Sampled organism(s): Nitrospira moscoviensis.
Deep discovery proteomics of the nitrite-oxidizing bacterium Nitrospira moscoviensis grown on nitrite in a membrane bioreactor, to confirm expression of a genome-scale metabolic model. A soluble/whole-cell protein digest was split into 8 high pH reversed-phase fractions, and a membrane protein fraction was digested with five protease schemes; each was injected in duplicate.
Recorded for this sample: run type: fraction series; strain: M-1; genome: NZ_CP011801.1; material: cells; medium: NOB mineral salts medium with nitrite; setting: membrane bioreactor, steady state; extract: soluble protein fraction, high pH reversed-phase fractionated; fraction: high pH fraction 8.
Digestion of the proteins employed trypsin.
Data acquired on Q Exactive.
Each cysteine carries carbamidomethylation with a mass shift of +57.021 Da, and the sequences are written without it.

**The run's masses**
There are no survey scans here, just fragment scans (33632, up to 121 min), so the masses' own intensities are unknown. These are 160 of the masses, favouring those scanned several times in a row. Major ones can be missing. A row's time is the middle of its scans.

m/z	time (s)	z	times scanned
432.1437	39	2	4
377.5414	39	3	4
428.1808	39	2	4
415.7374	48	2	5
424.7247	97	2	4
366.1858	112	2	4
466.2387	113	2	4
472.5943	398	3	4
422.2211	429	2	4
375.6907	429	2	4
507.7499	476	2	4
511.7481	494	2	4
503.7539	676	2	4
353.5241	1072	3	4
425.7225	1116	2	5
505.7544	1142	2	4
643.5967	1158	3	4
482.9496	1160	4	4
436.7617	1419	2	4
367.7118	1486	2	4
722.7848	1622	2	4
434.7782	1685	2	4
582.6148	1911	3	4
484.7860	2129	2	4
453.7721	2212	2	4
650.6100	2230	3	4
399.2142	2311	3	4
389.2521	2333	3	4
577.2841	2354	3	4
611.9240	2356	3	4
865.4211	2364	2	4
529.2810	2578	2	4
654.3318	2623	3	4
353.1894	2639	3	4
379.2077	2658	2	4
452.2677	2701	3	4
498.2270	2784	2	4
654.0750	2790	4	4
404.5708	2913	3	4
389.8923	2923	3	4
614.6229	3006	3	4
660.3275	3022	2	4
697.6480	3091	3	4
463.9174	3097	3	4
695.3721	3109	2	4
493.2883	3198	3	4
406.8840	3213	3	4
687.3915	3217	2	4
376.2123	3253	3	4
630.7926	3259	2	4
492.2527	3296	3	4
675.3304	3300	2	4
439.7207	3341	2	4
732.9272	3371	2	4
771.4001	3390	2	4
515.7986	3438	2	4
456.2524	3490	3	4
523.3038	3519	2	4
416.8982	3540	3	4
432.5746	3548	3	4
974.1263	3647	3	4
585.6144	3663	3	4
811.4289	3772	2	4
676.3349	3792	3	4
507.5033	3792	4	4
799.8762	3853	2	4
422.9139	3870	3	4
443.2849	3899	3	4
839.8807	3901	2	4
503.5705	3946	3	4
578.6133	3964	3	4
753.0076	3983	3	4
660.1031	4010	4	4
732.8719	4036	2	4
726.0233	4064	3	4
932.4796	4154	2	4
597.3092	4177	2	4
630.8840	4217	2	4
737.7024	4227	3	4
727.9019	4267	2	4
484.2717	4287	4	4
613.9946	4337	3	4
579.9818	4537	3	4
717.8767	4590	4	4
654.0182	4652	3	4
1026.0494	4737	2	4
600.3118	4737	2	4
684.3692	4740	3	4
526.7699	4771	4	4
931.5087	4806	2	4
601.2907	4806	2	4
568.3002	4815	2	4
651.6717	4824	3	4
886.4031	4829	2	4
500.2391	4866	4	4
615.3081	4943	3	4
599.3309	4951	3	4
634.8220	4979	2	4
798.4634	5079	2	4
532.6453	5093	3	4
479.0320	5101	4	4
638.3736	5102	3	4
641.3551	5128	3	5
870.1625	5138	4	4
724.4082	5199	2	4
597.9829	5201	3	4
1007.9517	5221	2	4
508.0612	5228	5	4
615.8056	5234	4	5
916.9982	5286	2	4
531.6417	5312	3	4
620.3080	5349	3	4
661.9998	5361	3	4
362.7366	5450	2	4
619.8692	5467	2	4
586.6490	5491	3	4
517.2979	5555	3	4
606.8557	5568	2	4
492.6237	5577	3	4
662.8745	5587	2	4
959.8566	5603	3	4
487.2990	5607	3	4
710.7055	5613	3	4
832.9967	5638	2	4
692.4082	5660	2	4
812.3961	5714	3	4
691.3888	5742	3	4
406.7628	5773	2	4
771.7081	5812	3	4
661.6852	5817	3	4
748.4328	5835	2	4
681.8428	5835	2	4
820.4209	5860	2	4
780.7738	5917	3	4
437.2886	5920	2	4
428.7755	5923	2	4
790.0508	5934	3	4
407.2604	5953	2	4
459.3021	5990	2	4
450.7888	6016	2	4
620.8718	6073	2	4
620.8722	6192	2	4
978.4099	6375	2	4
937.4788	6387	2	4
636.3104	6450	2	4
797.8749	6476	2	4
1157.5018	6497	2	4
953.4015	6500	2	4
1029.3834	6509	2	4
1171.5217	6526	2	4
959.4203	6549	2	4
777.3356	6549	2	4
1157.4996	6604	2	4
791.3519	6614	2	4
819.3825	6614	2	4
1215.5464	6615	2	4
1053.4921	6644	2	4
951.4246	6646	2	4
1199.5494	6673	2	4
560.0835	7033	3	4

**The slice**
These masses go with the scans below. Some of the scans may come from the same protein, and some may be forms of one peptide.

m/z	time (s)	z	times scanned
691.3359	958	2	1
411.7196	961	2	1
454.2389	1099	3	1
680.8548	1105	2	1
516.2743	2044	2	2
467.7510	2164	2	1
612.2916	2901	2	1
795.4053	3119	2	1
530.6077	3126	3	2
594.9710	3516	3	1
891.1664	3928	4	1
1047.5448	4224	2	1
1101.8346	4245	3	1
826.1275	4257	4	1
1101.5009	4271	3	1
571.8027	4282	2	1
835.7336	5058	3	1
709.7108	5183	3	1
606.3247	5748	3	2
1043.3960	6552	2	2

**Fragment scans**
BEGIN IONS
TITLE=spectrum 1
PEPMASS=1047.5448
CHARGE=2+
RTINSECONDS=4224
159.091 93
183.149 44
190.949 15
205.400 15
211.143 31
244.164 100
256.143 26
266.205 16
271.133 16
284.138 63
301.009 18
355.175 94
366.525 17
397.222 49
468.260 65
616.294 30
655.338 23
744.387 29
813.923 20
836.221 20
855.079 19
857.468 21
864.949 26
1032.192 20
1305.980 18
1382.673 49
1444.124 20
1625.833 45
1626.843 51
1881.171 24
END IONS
Peptide: unassigned

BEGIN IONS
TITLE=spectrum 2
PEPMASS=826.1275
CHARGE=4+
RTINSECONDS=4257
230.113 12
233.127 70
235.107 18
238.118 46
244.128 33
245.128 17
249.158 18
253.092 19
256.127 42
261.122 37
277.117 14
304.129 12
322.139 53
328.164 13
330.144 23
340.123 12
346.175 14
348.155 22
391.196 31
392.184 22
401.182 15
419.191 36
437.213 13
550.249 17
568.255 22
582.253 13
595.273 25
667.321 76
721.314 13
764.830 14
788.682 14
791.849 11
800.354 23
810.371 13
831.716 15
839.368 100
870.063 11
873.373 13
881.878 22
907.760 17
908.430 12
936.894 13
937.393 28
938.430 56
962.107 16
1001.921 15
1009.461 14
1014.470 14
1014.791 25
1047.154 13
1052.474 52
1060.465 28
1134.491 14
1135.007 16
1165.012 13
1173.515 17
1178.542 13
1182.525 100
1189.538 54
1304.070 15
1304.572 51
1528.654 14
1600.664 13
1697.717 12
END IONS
Peptide: YPSAYLDKPFTQQYASHDHNVGDVMFDR (99%)
Source protein: Glycosyltransferase 2-like domain-containing protein (NITMOv2_3506, A0A0K2GG16)
Fragment ions: internal-TQ = 230.113, a2 = 233.127, internal-AY = 235.107, internal-PSA-18 = 238.118, internal-DK = 244.128, internal-PF = 245.128, internal-HD = 253.092, internal-PSA = 256.127, b2 = 261.122, internal-SAY-18 = 304.129, internal-SAY = 322.139, internal-PFT-18 = 328.164, b3-18 = 330.144, internal-SHD = 340.123, internal-PFT = 346.175, b3 = 348.155, a4 = 391.196, b4-18 = 401.182, b4 = 419.191, y3 = 437.213, y4-18 = 550.249, y4 = 568.255, b5 = 582.253, y10^2 = 595.273, y5 = 667.321, y12^2 = 721.314, y13^2 = 764.830, b20^3 = 788.682, y14^2 = 800.354, b7 = 810.371, y7 = 839.368, y15-17^2 = 873.373, y15^2 = 881.878, y16-18^2 = 936.894, y16-17^2 = 937.393, y8 = 938.430, y26^3 = 1014.470, y9 = 1052.474, y18^2 = 1060.465, b20-18^2 = 1173.515, b20^2 = 1182.525, y10 = 1189.538, y22^2 = 1304.070, y11 = 1304.572, y13 = 1528.654

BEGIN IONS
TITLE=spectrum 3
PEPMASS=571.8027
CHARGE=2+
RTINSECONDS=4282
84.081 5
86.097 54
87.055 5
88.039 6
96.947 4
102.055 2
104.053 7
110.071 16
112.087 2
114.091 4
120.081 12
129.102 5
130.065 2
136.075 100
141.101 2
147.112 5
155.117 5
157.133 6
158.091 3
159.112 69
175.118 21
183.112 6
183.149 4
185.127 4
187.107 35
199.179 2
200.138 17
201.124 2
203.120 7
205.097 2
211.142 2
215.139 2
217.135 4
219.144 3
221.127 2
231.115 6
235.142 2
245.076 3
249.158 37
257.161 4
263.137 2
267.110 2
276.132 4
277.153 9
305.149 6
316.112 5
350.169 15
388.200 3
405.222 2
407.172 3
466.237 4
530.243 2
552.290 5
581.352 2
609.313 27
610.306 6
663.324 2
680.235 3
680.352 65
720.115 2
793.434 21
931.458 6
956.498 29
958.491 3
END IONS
Peptide: SVYIAGFMVR (99%)
Source protein: Glycosyltransferase 2-like domain-containing protein (NITMOv2_3506, A0A0K2GG16)
Fragment ions: L/I immonium = 86.097, M immonium = 104.053, R-17 immonium = 112.087, F immonium = 120.081, Y immonium = 136.075, internal-IA-28 = 157.133, y1-17 = 158.091, a2 = 159.112, y1 = 175.118, internal-IA = 185.127, b2 = 187.107, internal-MV-28 = 203.120, internal-GF = 205.097, internal-MV = 231.115, internal-VY-28 = 235.142, internal-YI-28 = 249.158, y2-17 = 257.161, internal-VY = 263.137, internal-AGF = 276.132, internal-YI = 277.153, b3 = 350.169, y3-17 = 388.200, y3 = 405.222, internal-AGFM = 407.172, y4 = 552.290, y5 = 609.313, y6-17 = 663.324, y6 = 680.352, y7 = 793.434, y8 = 956.498

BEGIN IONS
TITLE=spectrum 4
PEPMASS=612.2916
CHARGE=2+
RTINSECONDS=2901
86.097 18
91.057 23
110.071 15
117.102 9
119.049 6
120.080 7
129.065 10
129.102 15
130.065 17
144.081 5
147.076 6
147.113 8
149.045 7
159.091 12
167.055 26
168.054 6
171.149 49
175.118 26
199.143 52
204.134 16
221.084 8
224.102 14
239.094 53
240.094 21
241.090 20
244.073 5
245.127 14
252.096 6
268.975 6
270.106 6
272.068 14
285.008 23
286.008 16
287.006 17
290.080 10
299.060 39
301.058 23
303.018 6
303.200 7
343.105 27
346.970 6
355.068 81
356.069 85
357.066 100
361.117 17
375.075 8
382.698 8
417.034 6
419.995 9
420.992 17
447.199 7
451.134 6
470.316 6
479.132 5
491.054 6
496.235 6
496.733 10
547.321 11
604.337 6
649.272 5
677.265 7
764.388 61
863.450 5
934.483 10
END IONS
Peptide: ECAVPYLTDR (90%)
Source protein: Glycosyltransferase 2-like domain-containing protein (NITMOv2_3506, A0A0K2GG16)
Fragment ions: L/I immonium = 86.097, y1 = 175.118, b2-18 = 272.068, b2 = 290.080, b3-18 = 343.105, b3 = 361.117, y6^2 = 382.698, y6 = 764.388, y7 = 863.450, y8 = 934.483

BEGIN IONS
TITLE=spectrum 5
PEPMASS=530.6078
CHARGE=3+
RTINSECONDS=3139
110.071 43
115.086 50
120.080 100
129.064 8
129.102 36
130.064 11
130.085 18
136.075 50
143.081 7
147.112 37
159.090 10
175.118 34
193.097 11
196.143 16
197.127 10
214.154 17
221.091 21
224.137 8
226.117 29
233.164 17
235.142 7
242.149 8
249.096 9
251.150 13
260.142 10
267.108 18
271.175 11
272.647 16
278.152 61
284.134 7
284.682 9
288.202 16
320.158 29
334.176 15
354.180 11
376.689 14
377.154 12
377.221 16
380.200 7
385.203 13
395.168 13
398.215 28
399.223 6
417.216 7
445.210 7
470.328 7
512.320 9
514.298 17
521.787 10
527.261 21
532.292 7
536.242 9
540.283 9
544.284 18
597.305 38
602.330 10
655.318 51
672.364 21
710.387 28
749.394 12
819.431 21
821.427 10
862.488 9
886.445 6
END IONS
Peptide: FLHEQPQLGYVMK (99%)
Source protein: Glycosyltransferase 2-like domain-containing protein (NITMOv2_3506, A0A0K2GG16)
Fragment ions: H immonium = 110.071, F immonium = 120.080, y1-18 = 129.102, y1-17 = 130.085, Y immonium = 136.075, y1 = 147.112, internal-GY-28 = 193.097, internal-QL-28 = 214.154, internal-GY = 221.091, internal-QP = 226.117, a2 = 233.164, internal-QL = 242.149, internal-HE-18 = 249.096, internal-LH = 251.150, y2-18 = 260.142, internal-HE = 267.108, y2 = 278.152, internal-GYV = 320.158, internal-LGY = 334.176, b6^2 = 376.689, internal-HEQ-18 = 377.154, y3 = 377.221, internal-HEQ = 395.168, b3 = 398.215, b4 = 527.261, y4 = 540.283, y5 = 597.305, b5 = 655.318, y6 = 710.387, y7-17 = 821.427

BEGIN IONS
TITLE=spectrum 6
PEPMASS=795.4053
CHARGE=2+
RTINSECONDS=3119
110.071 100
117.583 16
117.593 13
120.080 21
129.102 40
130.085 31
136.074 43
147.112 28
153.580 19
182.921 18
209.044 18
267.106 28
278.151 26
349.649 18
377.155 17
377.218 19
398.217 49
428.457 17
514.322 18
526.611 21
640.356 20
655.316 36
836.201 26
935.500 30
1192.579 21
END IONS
The same neutral mass as scan 5, in a different charge state and at about the same time. The peaks in common include scan 5's b3, b5, y1, y2 and y3.
Peptide: FLHEQPQLGYVMK (90%)
Source protein: Glycosyltransferase 2-like domain-containing protein (NITMOv2_3506, A0A0K2GG16)
Fragment ions: H immonium = 110.071, F immonium = 120.080, y1-18 = 129.102, y1-17 = 130.085, Y immonium = 136.074, y1 = 147.112, internal-HE = 267.106, y2 = 278.151, y3 = 377.218, b3 = 398.217, b5 = 655.316, y8 = 935.500

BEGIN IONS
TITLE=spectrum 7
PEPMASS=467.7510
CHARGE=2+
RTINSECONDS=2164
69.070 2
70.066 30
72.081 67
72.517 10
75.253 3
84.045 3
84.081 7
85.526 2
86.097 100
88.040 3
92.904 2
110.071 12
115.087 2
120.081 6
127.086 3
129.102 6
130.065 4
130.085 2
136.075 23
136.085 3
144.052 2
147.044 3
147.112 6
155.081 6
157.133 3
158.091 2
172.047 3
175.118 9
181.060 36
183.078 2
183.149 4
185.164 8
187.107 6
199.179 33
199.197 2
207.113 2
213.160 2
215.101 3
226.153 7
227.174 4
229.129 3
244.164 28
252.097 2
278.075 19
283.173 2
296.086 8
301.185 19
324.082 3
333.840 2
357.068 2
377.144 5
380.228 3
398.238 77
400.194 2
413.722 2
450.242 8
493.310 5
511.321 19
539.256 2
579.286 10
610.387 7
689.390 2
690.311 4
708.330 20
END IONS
Peptide: LIEEGFAR (98%)
Source protein: Putative DNA recombination protein RmuC (NITMOv2_0415, A0A0K2G795)
Fragment ions: E-18 immonium = 84.045, L/I immonium = 86.097, F immonium = 120.081, y1-17 = 158.091, y1 = 175.118, a2 = 199.179, b2 = 227.174, y2-17 = 229.129, y4 = 450.242, y5 = 579.286, y6-18 = 690.311, y6 = 708.330

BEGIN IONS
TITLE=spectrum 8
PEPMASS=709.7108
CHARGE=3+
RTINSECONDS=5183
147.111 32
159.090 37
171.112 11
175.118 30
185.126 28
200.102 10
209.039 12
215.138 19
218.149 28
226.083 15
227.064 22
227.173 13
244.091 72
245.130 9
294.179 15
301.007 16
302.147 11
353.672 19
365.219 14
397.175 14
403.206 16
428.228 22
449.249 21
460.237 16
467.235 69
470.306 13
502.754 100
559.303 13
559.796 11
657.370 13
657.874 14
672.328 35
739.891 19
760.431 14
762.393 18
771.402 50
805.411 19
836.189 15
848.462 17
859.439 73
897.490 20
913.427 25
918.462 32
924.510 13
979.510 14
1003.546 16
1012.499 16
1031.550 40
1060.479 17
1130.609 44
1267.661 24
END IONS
Peptide: RSDALEVFLVHPGGPFWAK as its M+1 isotope (99%)
Source protein: Phosphohydrolase (NITMOv2_2011, A0A0K2GBV8)
Fragment ions: y1 = 147.111, W immonium = 159.090, y2 = 218.149, internal-GPF = 302.147, b6 = 672.328, b14^2 = 739.891, y7 = 762.393, b7 = 771.402, y8 = 859.439, b8 = 918.462, a9 = 1003.546, b9 = 1031.550, b10 = 1130.609, b11 = 1267.661

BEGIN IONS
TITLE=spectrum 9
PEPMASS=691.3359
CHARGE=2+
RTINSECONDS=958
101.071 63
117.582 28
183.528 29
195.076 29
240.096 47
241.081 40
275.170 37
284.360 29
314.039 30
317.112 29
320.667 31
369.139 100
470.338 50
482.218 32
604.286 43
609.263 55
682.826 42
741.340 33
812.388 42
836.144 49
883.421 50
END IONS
Peptide: QEQLAAHAEEAGK (90%)
Source protein: Putative DNA recombination protein RmuC (NITMOv2_0415, A0A0K2G795)
Fragment ions: a1 = 101.071, b2-18 = 240.096, b2-17 = 241.081, y3 = 275.170, b3-17 = 369.139, b4-17 = 482.218, y6 = 604.286, precursor-17^2 = 682.826, y7 = 741.340, y8 = 812.388, y9 = 883.421

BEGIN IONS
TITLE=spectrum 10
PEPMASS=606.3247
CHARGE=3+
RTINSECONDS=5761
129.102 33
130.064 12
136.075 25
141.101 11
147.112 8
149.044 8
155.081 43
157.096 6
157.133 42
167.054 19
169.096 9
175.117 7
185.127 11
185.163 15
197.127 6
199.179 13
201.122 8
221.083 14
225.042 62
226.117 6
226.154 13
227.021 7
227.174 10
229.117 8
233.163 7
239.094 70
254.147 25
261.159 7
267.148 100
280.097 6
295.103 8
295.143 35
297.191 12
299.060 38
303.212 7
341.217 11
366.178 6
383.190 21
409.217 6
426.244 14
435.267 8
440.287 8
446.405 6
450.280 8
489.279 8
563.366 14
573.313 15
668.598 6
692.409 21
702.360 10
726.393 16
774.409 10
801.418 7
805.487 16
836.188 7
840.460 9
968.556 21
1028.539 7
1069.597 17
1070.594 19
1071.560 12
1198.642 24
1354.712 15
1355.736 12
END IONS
Peptide: FFAPGVETYIELFRK (99%)
Source protein: Glycosyltransferase 2-like domain-containing protein (NITMOv2_3506, A0A0K2GG16)
Fragment ions: y1-18 = 129.102, Y immonium = 136.075, y1 = 147.112, internal-APG = 226.117, internal-PGV = 254.147, a2 = 267.148, b2 = 295.143, y2 = 303.212, b3 = 366.178, internal-PGVE = 383.190, y3 = 450.280, y4 = 563.366, y5 = 692.409, y12^2 = 726.393, y6 = 805.487, y7 = 968.556, y8 = 1069.597, y8+i = 1070.594, y9 = 1198.642, y11 = 1354.712

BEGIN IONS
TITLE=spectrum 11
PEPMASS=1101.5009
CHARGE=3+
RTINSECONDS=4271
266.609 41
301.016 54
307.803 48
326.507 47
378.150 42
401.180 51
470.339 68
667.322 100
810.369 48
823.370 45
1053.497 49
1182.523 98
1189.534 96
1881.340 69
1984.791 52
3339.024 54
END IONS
Peptide: YPSAYLDKPFTQQYASHDHNVGDVMFDR as its M+1 isotope (60%) or none of these (40%)
Source protein: Glycosyltransferase 2-like domain-containing protein (NITMOv2_3506, A0A0K2GG16), if the peptide is right
Fragment ions: b4-18 = 401.180, y5 = 667.322, b7 = 810.369, b20^2 = 1182.523, y10 = 1189.534

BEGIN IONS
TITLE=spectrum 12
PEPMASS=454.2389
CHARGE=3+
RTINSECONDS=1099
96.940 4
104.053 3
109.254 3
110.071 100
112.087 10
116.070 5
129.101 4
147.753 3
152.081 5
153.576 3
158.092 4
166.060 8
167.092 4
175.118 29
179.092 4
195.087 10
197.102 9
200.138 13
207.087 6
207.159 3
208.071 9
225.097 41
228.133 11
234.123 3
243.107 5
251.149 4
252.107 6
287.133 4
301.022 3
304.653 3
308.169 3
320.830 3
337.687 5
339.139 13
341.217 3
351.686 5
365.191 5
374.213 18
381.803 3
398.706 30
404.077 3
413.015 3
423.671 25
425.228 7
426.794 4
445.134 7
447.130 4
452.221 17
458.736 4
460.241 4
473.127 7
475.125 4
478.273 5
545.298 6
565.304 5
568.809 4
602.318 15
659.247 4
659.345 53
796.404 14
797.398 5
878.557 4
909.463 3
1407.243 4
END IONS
Peptide: SHNLIHGGGAIER (99%)
Source protein: Glycosyltransferase 2-like domain-containing protein (NITMOv2_3506, A0A0K2GG16)
Fragment ions: H immonium = 110.071, R-17 immonium = 112.087, y1-17 = 158.092, internal-HG-28 = 167.092, y1 = 175.118, internal-HG = 195.087, a2 = 197.102, internal-NL-28 = 200.138, b2-18 = 207.087, b2 = 225.097, internal-NL = 228.133, internal-GGGA = 243.107, internal-IH = 251.149, internal-HN = 252.107, y2-17 = 287.133, internal-IHG = 308.169, b3 = 339.139, internal-NLI = 341.217, b6^2 = 351.686, internal-HNL = 365.191, y8^2 = 398.706, y12^3 = 425.228, b4 = 452.221, internal-HNLI = 478.273, y5 = 545.298, b5 = 565.304, y11^2 = 568.809, y6 = 602.318, y7 = 659.345, y8 = 796.404

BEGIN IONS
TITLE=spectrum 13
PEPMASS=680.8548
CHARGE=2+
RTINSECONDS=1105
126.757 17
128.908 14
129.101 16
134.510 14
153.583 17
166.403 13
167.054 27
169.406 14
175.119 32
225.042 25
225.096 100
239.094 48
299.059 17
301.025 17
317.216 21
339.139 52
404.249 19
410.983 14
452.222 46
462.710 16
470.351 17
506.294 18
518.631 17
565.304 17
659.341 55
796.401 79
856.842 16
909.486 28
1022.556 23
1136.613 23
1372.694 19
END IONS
Same neutral mass as scan 12, in a different charge state and at about the same time. Shared peaks include that scan's b2, b3, b4, b5, y1, y7 and y8.
Peptide: SHNLIHGGGAIER (99%)
Source protein: Glycosyltransferase 2-like domain-containing protein (NITMOv2_3506, A0A0K2GG16)
Fragment ions: y1 = 175.119, b2 = 225.096, b3 = 339.139, b4 = 452.222, b5 = 565.304, y7 = 659.341, y8 = 796.401, y9 = 909.486, y10 = 1022.556, y11 = 1136.613

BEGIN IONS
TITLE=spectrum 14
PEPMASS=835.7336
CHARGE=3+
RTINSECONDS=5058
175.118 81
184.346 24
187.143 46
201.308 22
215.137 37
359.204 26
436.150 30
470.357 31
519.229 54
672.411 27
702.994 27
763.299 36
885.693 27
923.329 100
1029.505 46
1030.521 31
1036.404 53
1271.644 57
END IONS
Peptide: TIDTVRVDEIEVVICEDCSPR (90%)
Source protein: Glycosyltransferase 2-like domain-containing protein (NITMOv2_3506, A0A0K2GG16)
Fragment ions: y1 = 175.118, a2 = 187.143, b2 = 215.137, y3 = 359.204, y4 = 519.229, y6 = 763.299, y7 = 923.329, b9 = 1029.505, y8 = 1036.404, b11 = 1271.644

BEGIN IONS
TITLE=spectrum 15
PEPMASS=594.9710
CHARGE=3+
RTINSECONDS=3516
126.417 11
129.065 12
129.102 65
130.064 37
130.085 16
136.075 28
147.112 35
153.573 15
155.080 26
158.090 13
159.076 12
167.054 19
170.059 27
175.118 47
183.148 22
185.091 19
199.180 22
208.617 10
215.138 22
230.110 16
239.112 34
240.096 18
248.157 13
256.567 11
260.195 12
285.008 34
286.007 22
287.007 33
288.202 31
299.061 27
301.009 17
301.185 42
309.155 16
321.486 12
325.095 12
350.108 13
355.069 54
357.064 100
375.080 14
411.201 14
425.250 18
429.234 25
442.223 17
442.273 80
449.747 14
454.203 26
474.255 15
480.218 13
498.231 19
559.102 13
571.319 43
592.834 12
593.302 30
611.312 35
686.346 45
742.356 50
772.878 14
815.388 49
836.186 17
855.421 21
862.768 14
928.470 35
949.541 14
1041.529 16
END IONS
Peptide: HTTASIMIIEDEPGIR (99%)
Source protein: YjbQ family protein (NITMOv2_0798, A0A0K2G8E6)
Fragment ions: y1-17 = 158.090, y1 = 175.118, b2 = 239.112, y2 = 288.202, b4 = 411.201, y4-17 = 425.250, y4 = 442.273, b5-18 = 480.218, b5 = 498.231, y5 = 571.319, b6-18 = 593.302, b6 = 611.312, y6 = 686.346, b7 = 742.356, y7 = 815.388, y8 = 928.470

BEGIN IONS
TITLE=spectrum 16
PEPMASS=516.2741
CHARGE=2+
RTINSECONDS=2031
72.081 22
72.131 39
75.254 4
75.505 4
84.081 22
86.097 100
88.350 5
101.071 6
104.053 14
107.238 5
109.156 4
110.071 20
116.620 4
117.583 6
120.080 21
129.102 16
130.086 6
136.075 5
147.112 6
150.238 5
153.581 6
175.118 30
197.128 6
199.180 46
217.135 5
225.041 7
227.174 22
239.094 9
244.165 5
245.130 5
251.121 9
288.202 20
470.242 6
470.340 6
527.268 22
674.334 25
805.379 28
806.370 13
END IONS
Peptide: LLMFGSHAR (99%)
Source protein: Polymerase nucleotidyl transferase domain-containing protein (NITMOv2_0578, A0A0K2G834)
Fragment ions: L/I immonium = 86.097, M immonium = 104.053, H immonium = 110.071, F immonium = 120.080, y1 = 175.118, a2 = 199.180, internal-LM-28 = 217.135, b2 = 227.174, internal-LM = 245.130, y4 = 470.242, y5 = 527.268, y6 = 674.334, y7 = 805.379

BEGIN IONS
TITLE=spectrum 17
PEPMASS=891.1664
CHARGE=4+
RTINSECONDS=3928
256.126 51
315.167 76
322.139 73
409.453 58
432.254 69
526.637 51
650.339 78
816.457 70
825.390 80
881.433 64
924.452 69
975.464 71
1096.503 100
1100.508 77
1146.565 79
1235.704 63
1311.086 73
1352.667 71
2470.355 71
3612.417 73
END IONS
Peptide: YPSAYLDKPFTQQYASHDHNVGDVMFDREK as its M+3 isotope (60%) or none of these (40%)
Source protein: Glycosyltransferase 2-like domain-containing protein (NITMOv2_3506, A0A0K2GG16), if the peptide is right
Fragment ions: internal-PSA = 256.126, internal-SAY = 322.139, y3 = 432.254, y6 = 825.390, y7 = 924.452, y9 = 1096.503, y22^2 = 1311.086

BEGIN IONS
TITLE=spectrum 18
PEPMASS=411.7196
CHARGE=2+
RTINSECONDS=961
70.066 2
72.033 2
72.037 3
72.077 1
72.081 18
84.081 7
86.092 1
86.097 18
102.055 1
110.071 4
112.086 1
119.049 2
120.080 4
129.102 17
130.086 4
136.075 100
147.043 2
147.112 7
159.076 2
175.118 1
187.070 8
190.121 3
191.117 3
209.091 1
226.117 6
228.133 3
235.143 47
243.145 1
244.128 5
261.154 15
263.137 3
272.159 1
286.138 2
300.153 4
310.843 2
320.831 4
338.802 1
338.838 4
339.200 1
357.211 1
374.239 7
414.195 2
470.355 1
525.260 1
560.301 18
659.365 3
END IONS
Peptide: YVGELNK (99%)
Source protein: Glycosyltransferase 2-like domain-containing protein (NITMOv2_3506, A0A0K2GG16)
Fragment ions: V immonium = 72.081, K-17 immonium = 84.081, L/I immonium = 86.097, E immonium = 102.055, y1-18 = 129.102, y1-17 = 130.086, Y immonium = 136.075, y1 = 147.112, internal-GE-28 = 159.076, internal-GE = 187.070, internal-LN = 228.133, a2 = 235.143, y2-18 = 243.145, y2-17 = 244.128, y2 = 261.154, b2 = 263.137, internal-VGE = 286.138, internal-GEL = 300.153, y3-17 = 357.211, y3 = 374.239, internal-GELN = 414.195, y5 = 560.301, y6 = 659.365

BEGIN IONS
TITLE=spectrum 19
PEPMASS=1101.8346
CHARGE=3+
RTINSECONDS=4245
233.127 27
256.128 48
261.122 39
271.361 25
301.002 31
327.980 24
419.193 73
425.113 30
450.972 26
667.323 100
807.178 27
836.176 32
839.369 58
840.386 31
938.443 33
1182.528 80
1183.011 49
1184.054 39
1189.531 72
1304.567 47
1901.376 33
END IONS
Peptide: YPSAYLDKPFTQQYASHDHNVGDVMFDR as its M+2 isotope (85%) or none of these (15%)
Source protein: Glycosyltransferase 2-like domain-containing protein (NITMOv2_3506, A0A0K2GG16)
Fragment ions: a2 = 233.127, internal-PSA = 256.128, b2 = 261.122, b4 = 419.193, y5 = 667.323, y7 = 839.369, b8 = 938.443, b20^2 = 1182.528, y10 = 1189.531, y11 = 1304.567

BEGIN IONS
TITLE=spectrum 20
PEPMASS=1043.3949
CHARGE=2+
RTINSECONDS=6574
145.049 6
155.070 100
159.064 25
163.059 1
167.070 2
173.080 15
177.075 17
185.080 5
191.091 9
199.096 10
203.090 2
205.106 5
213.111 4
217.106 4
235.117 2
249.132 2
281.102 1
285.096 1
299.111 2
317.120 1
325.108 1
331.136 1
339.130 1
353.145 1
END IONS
Peptide: not identified

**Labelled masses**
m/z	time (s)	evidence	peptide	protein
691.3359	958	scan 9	QEQLAAHAEEAGK	Putative DNA recombination protein RmuC (A0A0K2G795)
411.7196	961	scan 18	YVGELNK	Glycosyltransferase 2-like domain-containing protein (A0A0K2GG16)
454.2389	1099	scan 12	SHNLIHGGGAIER	Glycosyltransferase 2-like domain-containing protein (A0A0K2GG16)
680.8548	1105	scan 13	SHNLIHGGGAIER	Glycosyltransferase 2-like domain-containing protein (A0A0K2GG16)
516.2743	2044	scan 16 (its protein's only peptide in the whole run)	LLMFGSHAR	Polymerase nucleotidyl transferase domain-containing protein (A0A0K2G834) (rests on one peptide)
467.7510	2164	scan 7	LIEEGFAR	Putative DNA recombination protein RmuC (A0A0K2G795)
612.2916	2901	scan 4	ECAVPYLTDR	Glycosyltransferase 2-like domain-containing protein (A0A0K2GG16)
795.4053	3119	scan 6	FLHEQPQLGYVMK	Glycosyltransferase 2-like domain-containing protein (A0A0K2GG16)
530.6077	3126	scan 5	FLHEQPQLGYVMK	Glycosyltransferase 2-like domain-containing protein (A0A0K2GG16)
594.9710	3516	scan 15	HTTASIMIIEDEPGIR	YjbQ family protein (A0A0K2G8E6)
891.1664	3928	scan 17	YPSAYLDKPFTQQYASHDHNVGDVMFDREK as its M+3 isotope (uncertain)	Glycosyltransferase 2-like domain-containing protein (A0A0K2GG16), if the peptide is right
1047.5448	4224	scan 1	unassigned	-
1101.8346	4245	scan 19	YPSAYLDKPFTQQYASHDHNVGDVMFDR as its M+2 isotope	Glycosyltransferase 2-like domain-containing protein (A0A0K2GG16)
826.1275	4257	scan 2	YPSAYLDKPFTQQYASHDHNVGDVMFDR	Glycosyltransferase 2-like domain-containing protein (A0A0K2GG16)
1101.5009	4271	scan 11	YPSAYLDKPFTQQYASHDHNVGDVMFDR as its M+1 isotope (uncertain)	Glycosyltransferase 2-like domain-containing protein (A0A0K2GG16), if the peptide is right
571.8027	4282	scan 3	SVYIAGFMVR	Glycosyltransferase 2-like domain-containing protein (A0A0K2GG16)
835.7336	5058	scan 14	TIDTVRVDEIEVVICEDCSPR	Glycosyltransferase 2-like domain-containing protein (A0A0K2GG16)
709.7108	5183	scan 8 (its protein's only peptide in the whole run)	RSDALEVFLVHPGGPFWAK as its M+1 isotope	Phosphohydrolase (A0A0K2GBV8) (rests on one peptide)
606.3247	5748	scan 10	FFAPGVETYIELFRK	Glycosyltransferase 2-like domain-containing protein (A0A0K2GG16)
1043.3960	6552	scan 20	unassigned	-

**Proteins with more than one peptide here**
- Scans 2, 3, 4, 5, 6, 10, 12, 13, 14, 18 and 19: 8 peptides of Glycosyltransferase 2-like domain-containing protein (NITMOv2_3506, A0A0K2GG16). These scans cover residues 26-46, 112-137, 146-170, 172-181, 200-227 and 294-300 of its 341 residues. Scans 11 and 17 may belong here too.
- Scans 7 and 9: 2 peptides of Putative DNA recombination protein RmuC (NITMOv2_0415, A0A0K2G795). These scans cover residues 345-352 and 375-387 of its 465 residues.